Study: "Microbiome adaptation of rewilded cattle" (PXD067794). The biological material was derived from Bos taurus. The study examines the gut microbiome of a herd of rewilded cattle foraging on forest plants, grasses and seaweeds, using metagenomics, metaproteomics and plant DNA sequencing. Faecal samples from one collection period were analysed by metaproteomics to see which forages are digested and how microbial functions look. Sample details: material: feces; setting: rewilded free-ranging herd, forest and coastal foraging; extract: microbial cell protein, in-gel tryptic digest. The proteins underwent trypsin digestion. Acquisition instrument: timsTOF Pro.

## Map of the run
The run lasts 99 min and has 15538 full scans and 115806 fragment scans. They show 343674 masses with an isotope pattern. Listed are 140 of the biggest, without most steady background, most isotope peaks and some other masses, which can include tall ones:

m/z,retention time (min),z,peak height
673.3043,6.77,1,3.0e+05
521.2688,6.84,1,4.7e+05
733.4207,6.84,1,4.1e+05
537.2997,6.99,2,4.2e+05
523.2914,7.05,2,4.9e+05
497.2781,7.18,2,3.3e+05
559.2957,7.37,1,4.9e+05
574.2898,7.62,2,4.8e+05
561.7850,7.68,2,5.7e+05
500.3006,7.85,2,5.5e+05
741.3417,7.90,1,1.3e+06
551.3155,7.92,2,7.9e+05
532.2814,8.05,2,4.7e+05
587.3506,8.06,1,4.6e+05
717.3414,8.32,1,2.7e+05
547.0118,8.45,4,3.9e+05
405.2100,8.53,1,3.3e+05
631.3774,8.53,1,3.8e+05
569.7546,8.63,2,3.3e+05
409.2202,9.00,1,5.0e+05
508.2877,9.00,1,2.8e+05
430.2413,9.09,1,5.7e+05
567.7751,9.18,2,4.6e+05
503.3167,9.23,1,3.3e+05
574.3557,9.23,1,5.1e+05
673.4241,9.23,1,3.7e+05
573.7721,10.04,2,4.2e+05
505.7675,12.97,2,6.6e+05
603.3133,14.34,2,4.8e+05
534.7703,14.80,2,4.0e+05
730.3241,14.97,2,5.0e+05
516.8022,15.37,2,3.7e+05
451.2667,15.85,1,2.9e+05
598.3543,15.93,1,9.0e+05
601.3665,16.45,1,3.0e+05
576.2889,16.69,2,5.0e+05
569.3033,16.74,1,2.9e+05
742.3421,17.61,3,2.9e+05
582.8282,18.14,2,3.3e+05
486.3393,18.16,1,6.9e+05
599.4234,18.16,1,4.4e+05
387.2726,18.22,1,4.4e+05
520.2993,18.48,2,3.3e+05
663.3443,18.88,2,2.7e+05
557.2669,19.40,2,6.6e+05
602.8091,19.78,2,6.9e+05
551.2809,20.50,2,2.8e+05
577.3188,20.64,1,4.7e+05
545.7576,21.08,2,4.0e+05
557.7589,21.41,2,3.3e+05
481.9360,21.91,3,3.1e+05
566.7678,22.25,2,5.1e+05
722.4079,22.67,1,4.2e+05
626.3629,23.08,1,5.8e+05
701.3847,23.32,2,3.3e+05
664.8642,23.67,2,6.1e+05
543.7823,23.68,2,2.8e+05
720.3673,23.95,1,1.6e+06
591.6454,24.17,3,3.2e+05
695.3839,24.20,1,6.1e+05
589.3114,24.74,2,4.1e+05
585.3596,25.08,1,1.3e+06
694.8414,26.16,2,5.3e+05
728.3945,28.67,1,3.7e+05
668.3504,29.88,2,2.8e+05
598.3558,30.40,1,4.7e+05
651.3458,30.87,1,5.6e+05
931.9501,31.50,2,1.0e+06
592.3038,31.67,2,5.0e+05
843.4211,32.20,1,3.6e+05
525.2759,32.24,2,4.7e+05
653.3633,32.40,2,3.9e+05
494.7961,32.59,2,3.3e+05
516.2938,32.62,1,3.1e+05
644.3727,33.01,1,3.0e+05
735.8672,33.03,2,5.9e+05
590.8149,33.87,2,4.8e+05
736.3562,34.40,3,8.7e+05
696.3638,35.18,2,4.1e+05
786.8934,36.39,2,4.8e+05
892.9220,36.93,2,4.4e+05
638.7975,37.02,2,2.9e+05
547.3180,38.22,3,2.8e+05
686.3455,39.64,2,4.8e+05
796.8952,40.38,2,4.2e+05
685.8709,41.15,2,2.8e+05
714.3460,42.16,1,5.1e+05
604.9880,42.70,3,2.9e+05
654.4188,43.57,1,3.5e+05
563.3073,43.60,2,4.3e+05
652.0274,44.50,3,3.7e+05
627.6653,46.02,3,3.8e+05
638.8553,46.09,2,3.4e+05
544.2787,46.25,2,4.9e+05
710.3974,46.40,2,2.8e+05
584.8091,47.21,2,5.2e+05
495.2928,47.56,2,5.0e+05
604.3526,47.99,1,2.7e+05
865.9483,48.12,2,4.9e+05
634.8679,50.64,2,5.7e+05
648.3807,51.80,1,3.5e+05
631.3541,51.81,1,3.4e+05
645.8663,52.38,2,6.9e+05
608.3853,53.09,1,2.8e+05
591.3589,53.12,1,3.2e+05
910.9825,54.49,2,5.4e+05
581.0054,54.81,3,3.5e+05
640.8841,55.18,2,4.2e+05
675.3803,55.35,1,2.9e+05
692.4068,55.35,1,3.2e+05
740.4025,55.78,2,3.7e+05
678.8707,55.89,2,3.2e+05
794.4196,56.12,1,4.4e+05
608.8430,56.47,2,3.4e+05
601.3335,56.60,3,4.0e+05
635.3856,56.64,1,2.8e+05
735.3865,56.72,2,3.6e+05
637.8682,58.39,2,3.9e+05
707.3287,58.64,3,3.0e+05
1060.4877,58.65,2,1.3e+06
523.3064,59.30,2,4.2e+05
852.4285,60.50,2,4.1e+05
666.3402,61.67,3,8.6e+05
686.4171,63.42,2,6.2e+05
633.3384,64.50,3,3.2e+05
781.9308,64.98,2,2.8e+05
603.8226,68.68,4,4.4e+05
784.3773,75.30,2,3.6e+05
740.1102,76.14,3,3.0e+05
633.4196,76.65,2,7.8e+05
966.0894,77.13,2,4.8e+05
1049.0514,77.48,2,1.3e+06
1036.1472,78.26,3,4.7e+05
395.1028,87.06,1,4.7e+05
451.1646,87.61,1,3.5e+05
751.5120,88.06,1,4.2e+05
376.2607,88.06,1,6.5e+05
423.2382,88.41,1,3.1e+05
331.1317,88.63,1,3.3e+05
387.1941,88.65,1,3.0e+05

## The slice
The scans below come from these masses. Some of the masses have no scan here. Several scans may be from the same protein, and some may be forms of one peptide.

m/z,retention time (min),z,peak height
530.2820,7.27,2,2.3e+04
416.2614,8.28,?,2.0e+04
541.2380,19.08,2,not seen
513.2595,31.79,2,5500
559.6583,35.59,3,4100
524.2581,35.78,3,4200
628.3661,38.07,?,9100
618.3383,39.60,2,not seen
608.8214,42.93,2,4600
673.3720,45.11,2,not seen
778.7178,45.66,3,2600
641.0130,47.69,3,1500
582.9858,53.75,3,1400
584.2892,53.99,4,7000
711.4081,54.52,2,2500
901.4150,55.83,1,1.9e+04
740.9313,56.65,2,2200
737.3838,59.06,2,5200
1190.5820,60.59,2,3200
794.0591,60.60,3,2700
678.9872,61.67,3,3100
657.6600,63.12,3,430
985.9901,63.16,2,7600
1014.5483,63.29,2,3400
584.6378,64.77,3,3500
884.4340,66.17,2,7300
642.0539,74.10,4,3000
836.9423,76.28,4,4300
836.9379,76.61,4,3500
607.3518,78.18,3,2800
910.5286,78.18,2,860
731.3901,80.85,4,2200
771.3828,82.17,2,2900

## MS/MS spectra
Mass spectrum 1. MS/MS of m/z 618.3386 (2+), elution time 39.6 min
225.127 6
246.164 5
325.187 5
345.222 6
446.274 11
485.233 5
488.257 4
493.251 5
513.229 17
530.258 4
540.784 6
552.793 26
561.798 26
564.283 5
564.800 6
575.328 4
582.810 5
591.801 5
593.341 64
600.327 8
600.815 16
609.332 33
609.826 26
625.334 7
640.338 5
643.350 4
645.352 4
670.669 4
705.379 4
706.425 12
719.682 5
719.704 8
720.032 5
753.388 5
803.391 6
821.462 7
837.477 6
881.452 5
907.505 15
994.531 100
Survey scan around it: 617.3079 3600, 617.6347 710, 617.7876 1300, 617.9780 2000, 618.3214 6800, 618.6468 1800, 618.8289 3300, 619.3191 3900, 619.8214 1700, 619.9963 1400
Possible sequences:
#1 LQSSNIFTVAR	very high
Protein: AP complex subunit beta (AP1B1, A0AAA9T8P4)
Fragment annotation:
345.22  y3
446.27  y4
593.34  y5
706.43  y6
907.51  y8
994.53  y9
561.80  y10^2+
530.26  b5
575.33  y5-H2O
552.79  y10-H2O^2+
225.13  b2-NH3
513.23  b5-NH3
625.33  b6-H2O
609.33  parent-H2O^2+
609.83  parent-NH3^2+

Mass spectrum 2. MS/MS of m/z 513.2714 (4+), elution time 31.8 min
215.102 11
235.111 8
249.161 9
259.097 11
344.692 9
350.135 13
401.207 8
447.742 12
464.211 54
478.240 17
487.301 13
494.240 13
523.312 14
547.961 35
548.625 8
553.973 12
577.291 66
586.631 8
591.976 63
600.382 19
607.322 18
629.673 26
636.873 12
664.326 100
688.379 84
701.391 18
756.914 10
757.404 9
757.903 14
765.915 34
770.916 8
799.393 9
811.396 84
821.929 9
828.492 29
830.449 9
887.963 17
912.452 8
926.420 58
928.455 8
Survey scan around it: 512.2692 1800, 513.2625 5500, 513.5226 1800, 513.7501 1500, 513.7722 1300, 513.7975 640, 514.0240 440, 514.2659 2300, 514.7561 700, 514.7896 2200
Possible sequences: unknown

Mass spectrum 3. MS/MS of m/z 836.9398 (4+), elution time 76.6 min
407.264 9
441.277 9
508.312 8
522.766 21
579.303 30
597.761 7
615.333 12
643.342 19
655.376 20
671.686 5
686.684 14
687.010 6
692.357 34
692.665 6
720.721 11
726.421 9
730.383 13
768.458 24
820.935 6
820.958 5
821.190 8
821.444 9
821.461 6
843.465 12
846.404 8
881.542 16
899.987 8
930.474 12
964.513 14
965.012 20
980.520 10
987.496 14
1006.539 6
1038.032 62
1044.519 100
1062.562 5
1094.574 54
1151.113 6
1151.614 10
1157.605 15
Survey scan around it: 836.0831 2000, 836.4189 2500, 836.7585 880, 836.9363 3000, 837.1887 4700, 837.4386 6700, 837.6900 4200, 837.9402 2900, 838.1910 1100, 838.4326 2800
Possible sequences:
#1 VADKIQLISNM[Dioxidation]LDKVNEMIIGGGM[Oxidation]AFTFLK	very low
#2 VADKIQLISNMLDKVNEM[Dioxidation]IIGGGM[Oxidation]AFTFLK	very low
Protein: Phosphoglycerate kinase 1 (PGK1, Q3T0P6), if the peptide is right
Fragment annotation, assuming the first:
407.26  y3
508.31  y4
726.42  y6
930.47  y8
987.50  y9
1044.52  y10
522.77  y10^2+
1157.61  y11
579.30  y11^2+
655.38  b6
768.46  b7
881.54  b8
441.28  b8^2+
1038.03  b18^2+
692.36  b18^3+
1094.57  b19^2+
1151.11  b20^2+
980.52  y10-CH4SO
820.94  parent-CH4SO^4+
821.19  parent-CH4SO^4+ isotope
821.44  parent-CH4SO^4+ 2nd isotope
1151.61  b20^2+ isotope

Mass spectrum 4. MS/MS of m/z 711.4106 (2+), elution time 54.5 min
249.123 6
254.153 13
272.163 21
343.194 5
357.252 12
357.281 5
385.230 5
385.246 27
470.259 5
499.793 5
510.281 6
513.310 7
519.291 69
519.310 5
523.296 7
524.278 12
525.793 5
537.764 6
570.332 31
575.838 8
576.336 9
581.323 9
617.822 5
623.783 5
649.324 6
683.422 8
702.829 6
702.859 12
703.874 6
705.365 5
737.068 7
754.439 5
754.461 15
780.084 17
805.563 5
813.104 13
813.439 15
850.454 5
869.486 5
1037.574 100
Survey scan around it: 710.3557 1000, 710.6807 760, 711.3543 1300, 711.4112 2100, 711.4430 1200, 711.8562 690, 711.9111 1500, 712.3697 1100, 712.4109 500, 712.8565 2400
Possible sequences:
#1 LSALPADALGPLQR	very high
Protein: Insulin-like growth factor-binding protein complex acid labile subunit (IGFALS, A0AAA9TBM6)
Fragment annotation:
513.31  y4
570.33  y5
683.42  y6
754.46  y7
869.49  y8
1037.57  y10
519.29  y10^2+
575.84  y11^2+
272.16  b3
385.25  b4
510.28  y10-H2O^2+
254.15  b3-H2O
357.25  a4
576.34  y11^2+ isotope

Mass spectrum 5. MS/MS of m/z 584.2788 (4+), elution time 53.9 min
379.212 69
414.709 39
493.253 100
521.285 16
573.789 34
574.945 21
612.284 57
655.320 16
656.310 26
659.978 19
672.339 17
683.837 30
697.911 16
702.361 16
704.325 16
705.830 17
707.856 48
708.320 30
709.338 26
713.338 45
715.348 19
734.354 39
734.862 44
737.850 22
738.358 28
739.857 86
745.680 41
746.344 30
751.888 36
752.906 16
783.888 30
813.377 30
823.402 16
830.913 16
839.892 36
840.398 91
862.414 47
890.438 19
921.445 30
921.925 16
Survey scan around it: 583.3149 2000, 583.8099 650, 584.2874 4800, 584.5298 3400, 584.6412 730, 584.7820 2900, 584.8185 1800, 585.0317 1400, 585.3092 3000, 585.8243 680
Possible sequences:
#1 VIM[Oxidation]HDPFAM[Oxidation]RPFFGYNFGR	very high
Protein: Phosphoenolpyruvate carboxykinase [GTP], mitochondrial (PCK2, F1MDS3)
Fragment annotation:
379.21  y3
493.25  y4
656.31  y5
713.34  y6
704.33  y11^2+
739.86  y12^2+
813.38  y13^2+
574.95  y14^3+
745.68  y18^3+
612.28  b5
709.34  b6
737.85  b12^2+
839.89  b14^2+
921.45  b15^2+
672.34  y11-CH4SO^2+
707.86  y12-CH4SO^2+
655.32  b11-H2O^2+
738.36  b12^2+ isotope

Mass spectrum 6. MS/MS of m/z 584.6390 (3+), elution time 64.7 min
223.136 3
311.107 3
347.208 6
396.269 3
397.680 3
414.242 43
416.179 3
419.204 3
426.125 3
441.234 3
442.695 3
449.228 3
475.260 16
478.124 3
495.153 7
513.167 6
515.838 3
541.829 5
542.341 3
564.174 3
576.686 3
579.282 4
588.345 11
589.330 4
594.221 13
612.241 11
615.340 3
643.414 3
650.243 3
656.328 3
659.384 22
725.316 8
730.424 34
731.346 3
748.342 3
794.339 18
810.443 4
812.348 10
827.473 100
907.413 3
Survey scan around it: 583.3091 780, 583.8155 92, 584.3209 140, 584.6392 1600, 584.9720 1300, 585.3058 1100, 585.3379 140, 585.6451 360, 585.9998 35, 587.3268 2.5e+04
Possible sequences:
#1 M[Oxidation]YDSVLSLPAALQATR	very high
Protein: Claudin-7 (CLDN7, Q3B7N4)
Fragment annotation:
347.21  y3
475.26  y4
588.35  y5
659.38  y6
730.42  y7
827.47  y8
414.24  y8^2+
311.11  b2
426.13  b3
513.17  b4
612.24  b5
725.32  b6
812.35  b7
810.44  y8-NH3
495.15  b4-H2O
594.22  b5-H2O
794.34  b7-H2O
907.41  b8-H2O

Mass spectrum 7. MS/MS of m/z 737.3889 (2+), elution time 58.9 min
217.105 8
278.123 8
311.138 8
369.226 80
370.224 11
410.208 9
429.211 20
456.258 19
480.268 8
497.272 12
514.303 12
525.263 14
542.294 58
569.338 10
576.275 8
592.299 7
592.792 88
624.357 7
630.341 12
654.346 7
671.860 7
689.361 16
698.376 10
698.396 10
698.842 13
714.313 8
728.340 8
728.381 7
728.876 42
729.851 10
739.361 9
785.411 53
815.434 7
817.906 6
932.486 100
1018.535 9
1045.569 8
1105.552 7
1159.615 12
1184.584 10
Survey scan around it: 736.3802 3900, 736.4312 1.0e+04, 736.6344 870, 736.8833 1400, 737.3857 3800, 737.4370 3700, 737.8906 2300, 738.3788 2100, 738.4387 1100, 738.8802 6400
Possible sequences:
#1 TNVNIFSELSPPR	very high
Protein: G protein-coupled receptor class C group 5 member A (GPRC5A, F1N6N2)
Fragment annotation:
369.23  y3
456.26  y4
569.34  y5
698.38  y6
785.41  y7
932.49  y8
1045.57  y9
1159.62  y10
429.21  b4
542.29  b5
689.36  b6
1018.54  b9
1105.55  b10
525.26  b5-NH3
1184.58  b11-H2O
514.30  a5
728.38  parent-H2O^2+
728.88  parent-NH3^2+

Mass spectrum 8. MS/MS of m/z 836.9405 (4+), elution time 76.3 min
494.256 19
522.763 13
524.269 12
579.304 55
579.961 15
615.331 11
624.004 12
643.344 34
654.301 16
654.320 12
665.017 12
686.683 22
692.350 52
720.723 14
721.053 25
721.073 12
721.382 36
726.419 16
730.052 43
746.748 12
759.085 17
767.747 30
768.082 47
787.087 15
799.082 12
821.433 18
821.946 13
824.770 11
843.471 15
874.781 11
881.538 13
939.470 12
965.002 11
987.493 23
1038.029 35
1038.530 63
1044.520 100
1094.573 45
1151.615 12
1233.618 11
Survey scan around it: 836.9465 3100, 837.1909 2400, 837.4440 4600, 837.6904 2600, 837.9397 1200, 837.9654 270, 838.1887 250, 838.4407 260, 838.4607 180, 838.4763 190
Possible sequences:
#1 VADKIQLISNM[Dioxidation]LDKVNEMIIGGGM[Oxidation]AFTFLK	very low
#2 VADKIQLISNMLDKVNEM[Dioxidation]IIGGGM[Oxidation]AFTFLK	very low
Protein: Phosphoglycerate kinase 1 (PGK1, Q3T0P6), if the peptide is right
Fragment annotation, assuming the first:
726.42  y6
987.49  y9
494.26  y9^2+
1044.52  y10
522.76  y10^2+
579.30  y11^2+
881.54  b8
1038.03  b18^2+
692.35  b18^3+
1094.57  b19^2+
730.05  b19^3+
767.75  b20^3+
824.77  b23^3+
768.08  b20^3+ isotope
1038.53  b18^2+ isotope

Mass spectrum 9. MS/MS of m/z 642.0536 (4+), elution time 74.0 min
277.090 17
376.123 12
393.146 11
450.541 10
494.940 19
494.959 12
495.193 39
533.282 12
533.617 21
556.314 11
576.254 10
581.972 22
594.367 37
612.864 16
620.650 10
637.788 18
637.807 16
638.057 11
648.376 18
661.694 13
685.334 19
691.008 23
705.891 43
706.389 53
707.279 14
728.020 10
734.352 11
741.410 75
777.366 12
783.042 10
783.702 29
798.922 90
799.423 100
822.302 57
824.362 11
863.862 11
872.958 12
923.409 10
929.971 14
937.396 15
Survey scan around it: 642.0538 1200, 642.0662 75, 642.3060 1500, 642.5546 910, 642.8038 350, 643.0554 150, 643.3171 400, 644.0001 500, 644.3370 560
Possible sequences:
#1 FAM[Oxidation]EPDDFDADALRDFVTAFKK	very high
Protein: Protein disulfide-isomerase A4 (PDIA4, Q29RV1)
Fragment annotation:
594.37  y5
556.31  y9^2+
612.86  y10^2+
648.38  y11^2+
705.89  y12^2+
741.41  y13^2+
798.92  y14^2+
581.97  y15^3+
929.97  y16^2+
691.01  y18^3+
783.04  y20^3+
495.19  b4
707.28  b6
822.30  b7
637.81  parent-NH3^4+
638.06  parent-NH3^4+ isotope
706.39  y12^2+ isotope
799.42  y14^2+ isotope

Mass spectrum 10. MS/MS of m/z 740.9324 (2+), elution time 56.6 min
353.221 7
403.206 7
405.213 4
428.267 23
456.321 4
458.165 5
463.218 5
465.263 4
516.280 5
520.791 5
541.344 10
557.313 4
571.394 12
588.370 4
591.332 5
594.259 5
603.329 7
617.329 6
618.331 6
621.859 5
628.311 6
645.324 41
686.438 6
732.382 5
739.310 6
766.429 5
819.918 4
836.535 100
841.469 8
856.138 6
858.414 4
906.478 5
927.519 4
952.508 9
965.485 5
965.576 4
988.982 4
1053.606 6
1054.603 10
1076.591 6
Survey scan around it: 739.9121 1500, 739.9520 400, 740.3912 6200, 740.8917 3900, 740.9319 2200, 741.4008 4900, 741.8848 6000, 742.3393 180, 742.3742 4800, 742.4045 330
Possible sequences:
#1 [Gln->pyro-Glu]-QKLYEPVVIPVGR	high
Protein: Neutrophil cytosol factor 2 (NCF2, O77775)
Fragment annotation:
428.27  y4
541.34  y5
836.54  y8
965.58  y9
353.22  b3
516.28  b4
645.32  b5
1053.61  b9
617.33  a5

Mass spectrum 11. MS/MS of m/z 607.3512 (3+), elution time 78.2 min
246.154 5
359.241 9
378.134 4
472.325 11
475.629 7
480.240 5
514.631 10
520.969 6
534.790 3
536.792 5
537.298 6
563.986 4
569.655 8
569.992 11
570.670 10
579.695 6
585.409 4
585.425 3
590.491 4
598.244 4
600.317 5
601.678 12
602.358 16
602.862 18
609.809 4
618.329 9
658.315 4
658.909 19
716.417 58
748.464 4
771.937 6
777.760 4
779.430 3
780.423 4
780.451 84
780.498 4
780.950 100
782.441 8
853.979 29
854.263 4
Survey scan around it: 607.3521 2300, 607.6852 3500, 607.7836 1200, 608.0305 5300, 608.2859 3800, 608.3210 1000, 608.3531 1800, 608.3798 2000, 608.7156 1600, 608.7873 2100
Possible sequences:
#1 LFQDLGRLEYLLLAR	very high
Protein: Insulin-like growth factor-binding protein complex acid labile subunit (IGFALS, A0AAA9TBM6)
Fragment annotation:
246.15  y2
359.24  y3
472.33  y4
585.41  y5
748.46  y6
602.36  y10^2+
658.91  y11^2+
716.42  y12^2+
780.45  y13^2+
853.98  y14^2+
569.66  y14^3+
536.79  b9^2+
618.33  b10^2+
771.94  y13-NH3^2+
609.81  b10-NH3^2+
779.43  b13-NH3^2+
601.68  parent-NH3^3+
569.99  y14^3+ isotope
602.86  y10^2+ isotope
780.95  y13^2+ isotope

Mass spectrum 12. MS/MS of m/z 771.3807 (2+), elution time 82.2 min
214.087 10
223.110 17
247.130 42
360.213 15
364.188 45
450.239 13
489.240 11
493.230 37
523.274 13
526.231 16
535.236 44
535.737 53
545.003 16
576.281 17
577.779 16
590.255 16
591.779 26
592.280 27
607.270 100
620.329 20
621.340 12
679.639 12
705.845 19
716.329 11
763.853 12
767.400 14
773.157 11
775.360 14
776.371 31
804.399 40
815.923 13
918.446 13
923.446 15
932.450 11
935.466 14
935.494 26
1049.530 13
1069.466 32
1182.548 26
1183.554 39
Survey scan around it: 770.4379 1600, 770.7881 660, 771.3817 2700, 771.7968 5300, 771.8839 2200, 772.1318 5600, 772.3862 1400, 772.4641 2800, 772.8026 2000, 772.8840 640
Possible sequences:
#1 SYLENPAFM[Oxidation]LLDL	very high
Protein: Lipoamide acyltransferase component of branched-chain alpha-keto acid dehydrogenase complex, mitochondrial (DBT, P11181)
Fragment annotation:
247.13  y2
360.21  y3
620.33  y5
767.40  y6
935.49  y8
1049.53  y9
364.19  b3
493.23  b4
607.27  b5
775.36  b7
1069.47  b9
1182.55  b10
590.26  b5-NH3
223.11  a2
489.24  internal M[Oxidation]LLD
576.28  internal PAFM[Oxidation]L

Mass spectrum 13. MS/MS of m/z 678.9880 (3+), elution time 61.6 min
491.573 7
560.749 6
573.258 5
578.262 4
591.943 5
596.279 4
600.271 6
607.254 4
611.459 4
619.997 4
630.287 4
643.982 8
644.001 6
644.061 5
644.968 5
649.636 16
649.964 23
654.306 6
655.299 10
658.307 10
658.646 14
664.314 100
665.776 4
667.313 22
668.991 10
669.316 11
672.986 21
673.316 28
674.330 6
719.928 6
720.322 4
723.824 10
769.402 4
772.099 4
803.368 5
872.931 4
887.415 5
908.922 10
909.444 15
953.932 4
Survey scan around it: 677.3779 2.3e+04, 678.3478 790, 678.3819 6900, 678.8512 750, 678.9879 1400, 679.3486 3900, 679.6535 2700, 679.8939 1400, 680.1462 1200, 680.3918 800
Possible sequences: unidentified

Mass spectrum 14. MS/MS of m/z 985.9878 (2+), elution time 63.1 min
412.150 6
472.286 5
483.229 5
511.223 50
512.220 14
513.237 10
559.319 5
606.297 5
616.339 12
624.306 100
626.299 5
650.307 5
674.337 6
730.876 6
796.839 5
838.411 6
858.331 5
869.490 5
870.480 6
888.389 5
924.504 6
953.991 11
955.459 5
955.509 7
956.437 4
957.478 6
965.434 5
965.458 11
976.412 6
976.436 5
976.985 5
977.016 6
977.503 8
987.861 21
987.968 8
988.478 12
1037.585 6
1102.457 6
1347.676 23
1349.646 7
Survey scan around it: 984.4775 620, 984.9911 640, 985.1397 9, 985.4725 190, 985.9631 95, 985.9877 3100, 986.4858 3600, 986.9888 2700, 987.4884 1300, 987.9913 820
Possible sequences:
#1 TM[Oxidation]YVIPFSM[Oxidation]GPVGSPLSR	high
Protein: Phosphoenolpyruvate carboxykinase [GTP], mitochondrial (PCK2, F1MDS3)
Fragment annotation:
472.29  y4
559.32  y5
616.34  y6
869.49  y9
1347.68  y13
674.34  y13^2+
730.88  y14^2+
412.15  b3
511.22  b4
624.31  b5
955.46  b8
606.30  b5-H2O
483.23  a4
953.99  parent-CH4SO^2+
976.99  parent-H2O^2+

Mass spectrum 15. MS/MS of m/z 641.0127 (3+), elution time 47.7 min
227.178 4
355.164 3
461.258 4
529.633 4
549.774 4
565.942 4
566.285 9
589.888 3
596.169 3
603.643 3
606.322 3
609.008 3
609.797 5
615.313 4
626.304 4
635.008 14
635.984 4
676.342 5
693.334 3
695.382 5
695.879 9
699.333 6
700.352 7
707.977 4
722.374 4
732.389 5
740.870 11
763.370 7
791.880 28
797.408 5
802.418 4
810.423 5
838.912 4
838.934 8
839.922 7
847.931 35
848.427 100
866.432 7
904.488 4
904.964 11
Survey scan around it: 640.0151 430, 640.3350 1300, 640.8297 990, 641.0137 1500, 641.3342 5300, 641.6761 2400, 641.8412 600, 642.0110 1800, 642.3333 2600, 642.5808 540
Possible sequences:
#1 LLTLEDKELGSGNFGTVK	high
Protein: Tyrosine-protein kinase (SYK, A0A3Q1MHG9)
Fragment annotation:
722.37  y7
866.43  y9
676.34  y13^2+
740.87  y14^2+
797.41  y15^2+
847.93  y16^2+
904.49  y17^2+
227.18  b2
848.43  y9-H2O
838.93  y16-H2O^2+
635.01  parent-H2O^3+

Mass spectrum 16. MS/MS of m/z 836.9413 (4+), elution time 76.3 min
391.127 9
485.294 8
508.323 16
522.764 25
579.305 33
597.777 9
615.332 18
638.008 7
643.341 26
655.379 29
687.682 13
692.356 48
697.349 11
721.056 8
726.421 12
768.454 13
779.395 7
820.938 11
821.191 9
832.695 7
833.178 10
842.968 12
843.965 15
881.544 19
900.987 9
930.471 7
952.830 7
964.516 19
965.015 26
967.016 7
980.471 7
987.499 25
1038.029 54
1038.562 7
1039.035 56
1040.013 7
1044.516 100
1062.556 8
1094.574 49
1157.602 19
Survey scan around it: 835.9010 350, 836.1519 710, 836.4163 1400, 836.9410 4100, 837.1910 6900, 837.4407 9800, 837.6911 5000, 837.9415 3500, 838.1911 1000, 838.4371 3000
Possible sequences:
#1 VADKIQLISNM[Dioxidation]LDKVNEMIIGGGM[Oxidation]AFTFLK	very low
#2 VADKIQLISNMLDKVNEM[Dioxidation]IIGGGM[Oxidation]AFTFLK	very low
Protein: Phosphoglycerate kinase 1 (PGK1, Q3T0P6), if the peptide is right
Fragment annotation, assuming the first:
726.42  y6
930.47  y8
987.50  y9
1044.52  y10
522.76  y10^2+
1157.60  y11
579.31  y11^2+
655.38  b6
768.45  b7
881.54  b8
1038.03  b18^2+
692.36  b18^3+
1094.57  b19^2+
820.94  parent-CH4SO^4+
821.19  parent-CH4SO^4+ isotope

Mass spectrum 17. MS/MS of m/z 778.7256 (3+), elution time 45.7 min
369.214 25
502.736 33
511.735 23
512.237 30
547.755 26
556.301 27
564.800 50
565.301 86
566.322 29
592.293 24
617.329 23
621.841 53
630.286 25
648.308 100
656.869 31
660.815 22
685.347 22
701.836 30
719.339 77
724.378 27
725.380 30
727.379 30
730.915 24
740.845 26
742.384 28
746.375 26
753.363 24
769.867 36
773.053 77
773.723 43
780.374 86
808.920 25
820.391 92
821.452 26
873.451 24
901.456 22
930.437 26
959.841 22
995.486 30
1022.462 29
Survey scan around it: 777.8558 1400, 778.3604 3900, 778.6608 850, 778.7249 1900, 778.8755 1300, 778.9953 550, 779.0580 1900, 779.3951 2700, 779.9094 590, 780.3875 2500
Possible sequences:
#1 VNEKIETSINLAW[Oxidation]TAGSNNTR	low
Protein: Non-selective voltage-gated ion channel VDAC3 (VDAC3, Q9MZ13), if the peptide is right
Fragment annotation:
648.31  y6
719.34  y7
820.39  y8
1022.46  y9
511.74  y9^2+
660.82  y12^2+
901.46  b8
564.80  b10^2+
656.87  b12^2+
630.29  y6-H2O
502.74  y9-H2O^2+
566.32  b5-H2O
773.05  parent-NH3^3+

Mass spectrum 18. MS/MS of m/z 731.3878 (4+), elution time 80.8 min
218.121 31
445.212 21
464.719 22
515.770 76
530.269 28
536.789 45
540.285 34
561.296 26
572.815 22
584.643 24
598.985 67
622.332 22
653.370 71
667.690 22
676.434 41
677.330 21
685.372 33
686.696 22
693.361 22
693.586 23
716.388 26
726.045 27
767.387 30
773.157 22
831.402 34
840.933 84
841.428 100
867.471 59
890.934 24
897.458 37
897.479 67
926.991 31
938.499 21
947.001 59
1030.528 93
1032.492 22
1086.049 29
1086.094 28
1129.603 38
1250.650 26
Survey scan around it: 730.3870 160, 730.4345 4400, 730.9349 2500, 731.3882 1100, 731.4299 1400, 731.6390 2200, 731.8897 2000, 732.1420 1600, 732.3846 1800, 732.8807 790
Possible sequences:
#1 RPWFAGDKLTFVDFLVYDVLDIHR	high
Protein: Glutathione S-transferase (LOC783879, F6QEM8)
Fragment annotation:
540.29  y4
653.37  y5
867.47  y7
1030.53  y8
515.77  y8^2+
1129.60  y9
767.39  b13^2+
840.93  b14^2+
897.48  b15^2+
947.00  b16^2+
1086.05  b18^2+
938.50  b16-NH3^2+
841.43  b14^2+ isotope

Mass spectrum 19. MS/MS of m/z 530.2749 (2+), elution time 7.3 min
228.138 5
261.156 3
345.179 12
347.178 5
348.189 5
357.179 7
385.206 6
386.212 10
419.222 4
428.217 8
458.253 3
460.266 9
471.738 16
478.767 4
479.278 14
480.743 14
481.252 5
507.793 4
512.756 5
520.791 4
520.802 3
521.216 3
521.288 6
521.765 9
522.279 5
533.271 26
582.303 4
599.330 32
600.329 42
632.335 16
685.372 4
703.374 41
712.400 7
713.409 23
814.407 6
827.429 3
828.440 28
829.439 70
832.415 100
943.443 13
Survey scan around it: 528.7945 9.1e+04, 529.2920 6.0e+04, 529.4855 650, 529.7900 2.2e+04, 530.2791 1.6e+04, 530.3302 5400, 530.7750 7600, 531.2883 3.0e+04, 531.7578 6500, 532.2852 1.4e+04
Possible sequences: unassigned

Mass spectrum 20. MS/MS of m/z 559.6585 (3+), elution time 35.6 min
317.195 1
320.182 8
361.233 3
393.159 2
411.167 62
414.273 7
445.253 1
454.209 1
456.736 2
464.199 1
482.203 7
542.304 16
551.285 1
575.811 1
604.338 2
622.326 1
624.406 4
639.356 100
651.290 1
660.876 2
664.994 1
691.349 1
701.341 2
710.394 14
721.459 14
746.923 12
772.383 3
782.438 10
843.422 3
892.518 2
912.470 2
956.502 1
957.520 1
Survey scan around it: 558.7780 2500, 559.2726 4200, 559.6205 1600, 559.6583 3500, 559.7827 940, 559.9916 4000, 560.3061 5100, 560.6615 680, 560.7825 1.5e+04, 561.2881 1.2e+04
Possible sequences:
#1 IAATLKENDPPIPVAK	very high
Protein: Protein disulfide-isomerase A4 (PDIA4, Q29RV1)
Fragment annotation:
414.27  y4
624.41  y6
721.46  y7
361.23  y7^2+
604.34  y11^2+
660.88  y12^2+
746.92  y14^2+
782.44  y15^2+
956.50  b9
575.81  b11^2+

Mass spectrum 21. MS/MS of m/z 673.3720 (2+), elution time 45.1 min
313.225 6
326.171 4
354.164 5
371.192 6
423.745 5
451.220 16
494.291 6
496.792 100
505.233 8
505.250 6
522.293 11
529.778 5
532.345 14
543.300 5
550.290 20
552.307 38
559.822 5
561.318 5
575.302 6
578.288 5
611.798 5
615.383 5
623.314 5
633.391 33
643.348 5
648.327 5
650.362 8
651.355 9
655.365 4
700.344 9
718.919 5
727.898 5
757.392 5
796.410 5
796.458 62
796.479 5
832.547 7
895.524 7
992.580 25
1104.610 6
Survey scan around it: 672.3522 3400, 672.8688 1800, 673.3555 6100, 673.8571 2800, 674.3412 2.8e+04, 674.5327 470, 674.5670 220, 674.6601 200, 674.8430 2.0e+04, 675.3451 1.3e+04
Possible sequences:
#1 [Gln->pyro-Glu]-QLEPVYTSLGKK	very high
Protein: Protein disulfide-isomerase A4 (PDIA4, Q29RV1)
Fragment annotation:
532.35  y5
633.39  y6
796.46  y7
895.52  y8
992.58  y9
496.79  y9^2+
561.32  y10^2+
354.16  b3
451.22  b4
550.29  b5
615.38  y6-H2O
1104.61  y10-NH3
552.31  y10-H2O^2+
326.17  a3
522.29  a5

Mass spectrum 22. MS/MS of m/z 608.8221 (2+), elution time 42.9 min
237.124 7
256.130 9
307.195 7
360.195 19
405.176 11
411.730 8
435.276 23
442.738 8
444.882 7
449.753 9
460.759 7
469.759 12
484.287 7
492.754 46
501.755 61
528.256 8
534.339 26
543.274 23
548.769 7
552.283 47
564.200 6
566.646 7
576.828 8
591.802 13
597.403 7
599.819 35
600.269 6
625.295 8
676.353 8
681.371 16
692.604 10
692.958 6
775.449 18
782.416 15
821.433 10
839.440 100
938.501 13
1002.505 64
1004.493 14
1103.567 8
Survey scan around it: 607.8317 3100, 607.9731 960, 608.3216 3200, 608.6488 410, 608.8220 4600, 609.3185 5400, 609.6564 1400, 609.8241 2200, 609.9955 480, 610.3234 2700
Possible sequences:
#1 LTYGTM[Oxidation]VFIR	very high
Protein: Peroxisomal acyl-coenzyme A oxidase 1 (ACOX1, Q3SZP5)
Fragment annotation:
435.28  y3
534.34  y4
681.37  y5
782.42  y6
839.44  y7
1002.51  y8
501.76  y8^2+
1103.57  y9
552.28  y9^2+
775.45  y7-CH4SO
821.43  y7-H2O
938.50  y8-CH4SO
469.76  y8-CH4SO^2+
492.75  y8-H2O^2+
543.27  y9-H2O^2+
360.20  b3-H2O
599.82  parent-H2O^2+
405.18  internal GTM[Oxidation]V

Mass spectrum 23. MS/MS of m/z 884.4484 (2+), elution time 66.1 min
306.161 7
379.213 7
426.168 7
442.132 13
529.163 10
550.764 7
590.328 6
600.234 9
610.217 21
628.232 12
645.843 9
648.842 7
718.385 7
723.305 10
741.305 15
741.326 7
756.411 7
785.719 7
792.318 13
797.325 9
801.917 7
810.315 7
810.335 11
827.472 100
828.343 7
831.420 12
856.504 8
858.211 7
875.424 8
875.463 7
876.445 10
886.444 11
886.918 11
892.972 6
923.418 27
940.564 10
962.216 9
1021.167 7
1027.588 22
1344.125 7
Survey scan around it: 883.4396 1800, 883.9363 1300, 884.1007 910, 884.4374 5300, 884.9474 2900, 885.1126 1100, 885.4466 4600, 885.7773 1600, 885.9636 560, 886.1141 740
Possible sequences:
#1 M[Dioxidation]YDSVLSLPAALQATR	low
Protein: Claudin-7 (CLDN7, Q3B7N4), if the peptide is right
Fragment annotation:
827.47  y8
940.56  y9
1027.59  y10
442.13  b3
529.16  b4
628.23  b5
741.31  b6
828.34  b7
610.22  b5-H2O
723.31  b6-H2O
810.34  b7-H2O
923.42  b8-H2O
600.23  a5
875.46  parent-H2O^2+

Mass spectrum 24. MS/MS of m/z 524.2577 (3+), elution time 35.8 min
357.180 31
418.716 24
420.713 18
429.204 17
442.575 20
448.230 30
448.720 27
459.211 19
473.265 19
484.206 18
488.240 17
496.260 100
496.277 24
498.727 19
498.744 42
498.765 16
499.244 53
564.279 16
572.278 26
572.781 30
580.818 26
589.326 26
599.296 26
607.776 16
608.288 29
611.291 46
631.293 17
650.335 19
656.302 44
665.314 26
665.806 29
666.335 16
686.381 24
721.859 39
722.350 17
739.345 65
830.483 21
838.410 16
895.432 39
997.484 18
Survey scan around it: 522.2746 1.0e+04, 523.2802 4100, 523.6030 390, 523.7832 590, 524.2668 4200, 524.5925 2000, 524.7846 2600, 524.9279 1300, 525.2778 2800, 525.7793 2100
Possible sequences:
#1 GALDAFTGVQDPHSR	very high
Protein: Neutrophil cytosol factor 2 (NCF2, O77775)
Fragment annotation:
496.26  y4
611.29  y5
739.35  y6
838.41  y7
895.43  y8
448.23  y8^2+
498.74  y9^2+
572.28  y10^2+
665.31  y12^2+
721.86  y13^2+
357.18  b4
599.30  y11-NH3^2+
656.30  y12-H2O^2+
572.78  y10^2+ isotope

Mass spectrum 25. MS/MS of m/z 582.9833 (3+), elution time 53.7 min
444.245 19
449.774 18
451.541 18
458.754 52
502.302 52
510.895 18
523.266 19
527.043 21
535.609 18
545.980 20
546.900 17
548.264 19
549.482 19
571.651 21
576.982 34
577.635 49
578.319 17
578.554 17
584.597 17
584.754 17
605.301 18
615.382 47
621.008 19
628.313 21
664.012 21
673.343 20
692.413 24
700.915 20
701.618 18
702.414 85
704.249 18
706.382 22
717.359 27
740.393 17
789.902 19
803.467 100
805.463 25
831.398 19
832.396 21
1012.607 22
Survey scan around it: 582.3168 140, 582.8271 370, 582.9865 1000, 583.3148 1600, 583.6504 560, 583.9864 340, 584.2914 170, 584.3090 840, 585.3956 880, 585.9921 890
Possible sequences:
#1 SKEVAW[Oxidation]NLTSIDLVR	moderate
Protein: Peroxisomal acyl-coenzyme A oxidase 1 (ACOX1, Q3SZP5), if the peptide is right
Fragment annotation:
502.30  y4
615.38  y5
702.41  y6
803.47  y7
444.25  b4
717.36  b6
831.40  b7
523.27  b9^2+
449.77  y8-H2O^2+
576.98  parent-H2O^3+

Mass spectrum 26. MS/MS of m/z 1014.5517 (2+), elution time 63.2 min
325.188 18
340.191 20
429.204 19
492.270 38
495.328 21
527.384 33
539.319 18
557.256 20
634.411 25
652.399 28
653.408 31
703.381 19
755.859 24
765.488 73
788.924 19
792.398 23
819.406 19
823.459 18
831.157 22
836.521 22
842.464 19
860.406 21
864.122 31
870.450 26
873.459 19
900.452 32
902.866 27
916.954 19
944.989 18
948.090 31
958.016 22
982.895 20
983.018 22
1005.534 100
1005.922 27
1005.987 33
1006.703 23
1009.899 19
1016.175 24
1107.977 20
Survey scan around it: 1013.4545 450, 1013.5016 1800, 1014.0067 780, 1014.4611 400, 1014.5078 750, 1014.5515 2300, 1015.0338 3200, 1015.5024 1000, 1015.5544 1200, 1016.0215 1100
Possible sequences: not identified

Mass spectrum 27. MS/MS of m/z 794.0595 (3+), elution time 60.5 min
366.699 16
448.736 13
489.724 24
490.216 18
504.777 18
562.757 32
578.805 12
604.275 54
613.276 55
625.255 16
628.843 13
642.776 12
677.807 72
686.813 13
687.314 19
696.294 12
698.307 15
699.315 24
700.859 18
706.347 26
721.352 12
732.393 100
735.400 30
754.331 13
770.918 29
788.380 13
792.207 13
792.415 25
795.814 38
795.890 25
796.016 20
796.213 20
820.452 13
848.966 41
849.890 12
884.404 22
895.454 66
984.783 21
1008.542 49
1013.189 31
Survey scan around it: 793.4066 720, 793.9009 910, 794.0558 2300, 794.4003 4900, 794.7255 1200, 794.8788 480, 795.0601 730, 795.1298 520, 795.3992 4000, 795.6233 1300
Possible sequences:
#1 FVSGSM[Oxidation]AGATAQTFIYPM[Oxidation]EVLK	high
Protein: Mitochondrial adenyl nucleotide antiporter SLC25A24 (SLC25A24, A5PJZ1)
Fragment annotation:
732.39  y6
366.70  y6^2+
895.45  y7
1008.54  y8
504.78  y8^2+
628.84  y10^2+
625.26  b6
696.29  b7
788.38  parent-NH3^3+

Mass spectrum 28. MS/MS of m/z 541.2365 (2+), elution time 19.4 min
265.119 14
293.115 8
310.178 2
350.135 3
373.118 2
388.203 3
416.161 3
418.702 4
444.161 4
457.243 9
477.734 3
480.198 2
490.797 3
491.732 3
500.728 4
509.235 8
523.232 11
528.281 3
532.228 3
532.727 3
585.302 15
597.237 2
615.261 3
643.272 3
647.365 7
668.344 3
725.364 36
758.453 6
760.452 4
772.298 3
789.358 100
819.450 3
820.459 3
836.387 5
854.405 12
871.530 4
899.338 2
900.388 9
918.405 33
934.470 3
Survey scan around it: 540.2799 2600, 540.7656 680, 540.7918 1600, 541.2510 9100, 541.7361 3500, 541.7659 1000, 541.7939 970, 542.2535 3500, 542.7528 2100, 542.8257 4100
Possible sequences:
#1 YEGM[Oxidation]GAFYK	very high
Protein: Mitochondrial adenyl nucleotide antiporter SLC25A24 (SLC25A24, A5PJZ1)
Fragment annotation:
310.18  y2
457.24  y3
528.28  y4
585.30  y5
789.36  y7
918.41  y8
293.12  b2
350.14  b3
772.30  b7
668.34  y6-CH4SO
725.36  y7-CH4SO
854.41  y8-CH4SO
900.39  y8-H2O
265.12  a2
509.24  parent-CH4SO^2+
532.23  parent-H2O^2+
532.73  parent-NH3^2+

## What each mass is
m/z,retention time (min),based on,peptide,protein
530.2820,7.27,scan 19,unassigned,-
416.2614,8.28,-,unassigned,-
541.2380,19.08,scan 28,YEGM[Oxidation]GAFYK,SLC25A24
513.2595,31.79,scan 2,unassigned,-
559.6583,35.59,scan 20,IAATLKENDPPIPVAK,PDIA4
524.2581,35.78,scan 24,GALDAFTGVQDPHSR,NCF2
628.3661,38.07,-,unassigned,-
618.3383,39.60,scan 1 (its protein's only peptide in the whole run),LQSSNIFTVAR,AP1B1 (rests on one peptide)
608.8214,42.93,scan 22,LTYGTM[Oxidation]VFIR,ACOX1
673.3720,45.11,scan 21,[Gln->pyro-Glu]-QLEPVYTSLGKK,PDIA4
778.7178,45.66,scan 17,VNEKIETSINLAW[Oxidation]TAGSNNTR (only a guess),"VDAC3, if the peptide is right"
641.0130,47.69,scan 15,LLTLEDKELGSGNFGTVK,SYK
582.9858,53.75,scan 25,SKEVAW[Oxidation]NLTSIDLVR (uncertain),"ACOX1, if the peptide is right"
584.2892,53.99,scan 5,VIM[Oxidation]HDPFAM[Oxidation]RPFFGYNFGR,PCK2
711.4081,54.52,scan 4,LSALPADALGPLQR,IGFALS
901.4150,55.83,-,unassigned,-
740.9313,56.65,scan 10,[Gln->pyro-Glu]-QKLYEPVVIPVGR,NCF2
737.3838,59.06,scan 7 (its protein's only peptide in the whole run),TNVNIFSELSPPR,GPRC5A (rests on one peptide)
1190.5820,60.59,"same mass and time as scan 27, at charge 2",FVSGSM[Oxidation]AGATAQTFIYPM[Oxidation]EVLK,SLC25A24
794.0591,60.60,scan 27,FVSGSM[Oxidation]AGATAQTFIYPM[Oxidation]EVLK,SLC25A24
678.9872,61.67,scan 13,unassigned,-
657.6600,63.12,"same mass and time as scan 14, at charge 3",TM[Oxidation]YVIPFSM[Oxidation]GPVGSPLSR,PCK2
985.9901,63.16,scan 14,TM[Oxidation]YVIPFSM[Oxidation]GPVGSPLSR,PCK2
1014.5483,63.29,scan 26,unassigned,-
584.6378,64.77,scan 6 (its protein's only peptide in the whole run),M[Oxidation]YDSVLSLPAALQATR,CLDN7 (rests on one peptide)
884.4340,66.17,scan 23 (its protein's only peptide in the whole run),M[Dioxidation]YDSVLSLPAALQATR (only a guess),"CLDN7, if the peptide is right (rests on one peptide)"
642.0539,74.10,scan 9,FAM[Oxidation]EPDDFDADALRDFVTAFKK,PDIA4
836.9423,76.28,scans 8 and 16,VADKIQLISNM[Dioxidation]LDKVNEMIIGGGM[Oxidation]AFTFLK (only a guess),"PGK1, if the peptide is right"
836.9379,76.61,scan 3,VADKIQLISNM[Dioxidation]LDKVNEMIIGGGM[Oxidation]AFTFLK (only a guess),"PGK1, if the peptide is right"
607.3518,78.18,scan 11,LFQDLGRLEYLLLAR,IGFALS
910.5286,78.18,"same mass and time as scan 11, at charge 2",LFQDLGRLEYLLLAR,IGFALS
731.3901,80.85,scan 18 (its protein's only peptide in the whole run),RPWFAGDKLTFVDFLVYDVLDIHR,Glutathione S-transferase (F6QEM8) (rests on one peptide)
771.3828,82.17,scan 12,SYLENPAFM[Oxidation]LLDL,DBT

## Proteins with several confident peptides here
- Scans 4 and 11: 2 peptides of Insulin-like growth factor-binding protein complex acid labile subunit (IGFALS, A0AAA9TBM6). These scans cover residues 542-556 and 559-572 of its 695 residues.
- Scans 5 and 14: 2 peptides of Phosphoenolpyruvate carboxykinase [GTP], mitochondrial (PCK2, F1MDS3). These scans cover residues 156-173 and 492-510 of its 640 residues.
- Scans 9, 20 and 21: 3 peptides of Protein disulfide-isomerase A4 (PDIA4, Q29RV1). These scans cover residues 103-118, 484-505 and 558-569 of its 643 residues.
- Scans 10 and 24: 2 peptides of Neutrophil cytosol factor 2 (NCF2, O77775). These scans cover residues 24-38 and 169-181 of its 527 residues.
- Scans 27 and 28: 2 peptides of Mitochondrial adenyl nucleotide antiporter SLC25A24 (SLC25A24, A5PJZ1). These scans cover residues 292-313 and 337-345 of its 477 residues.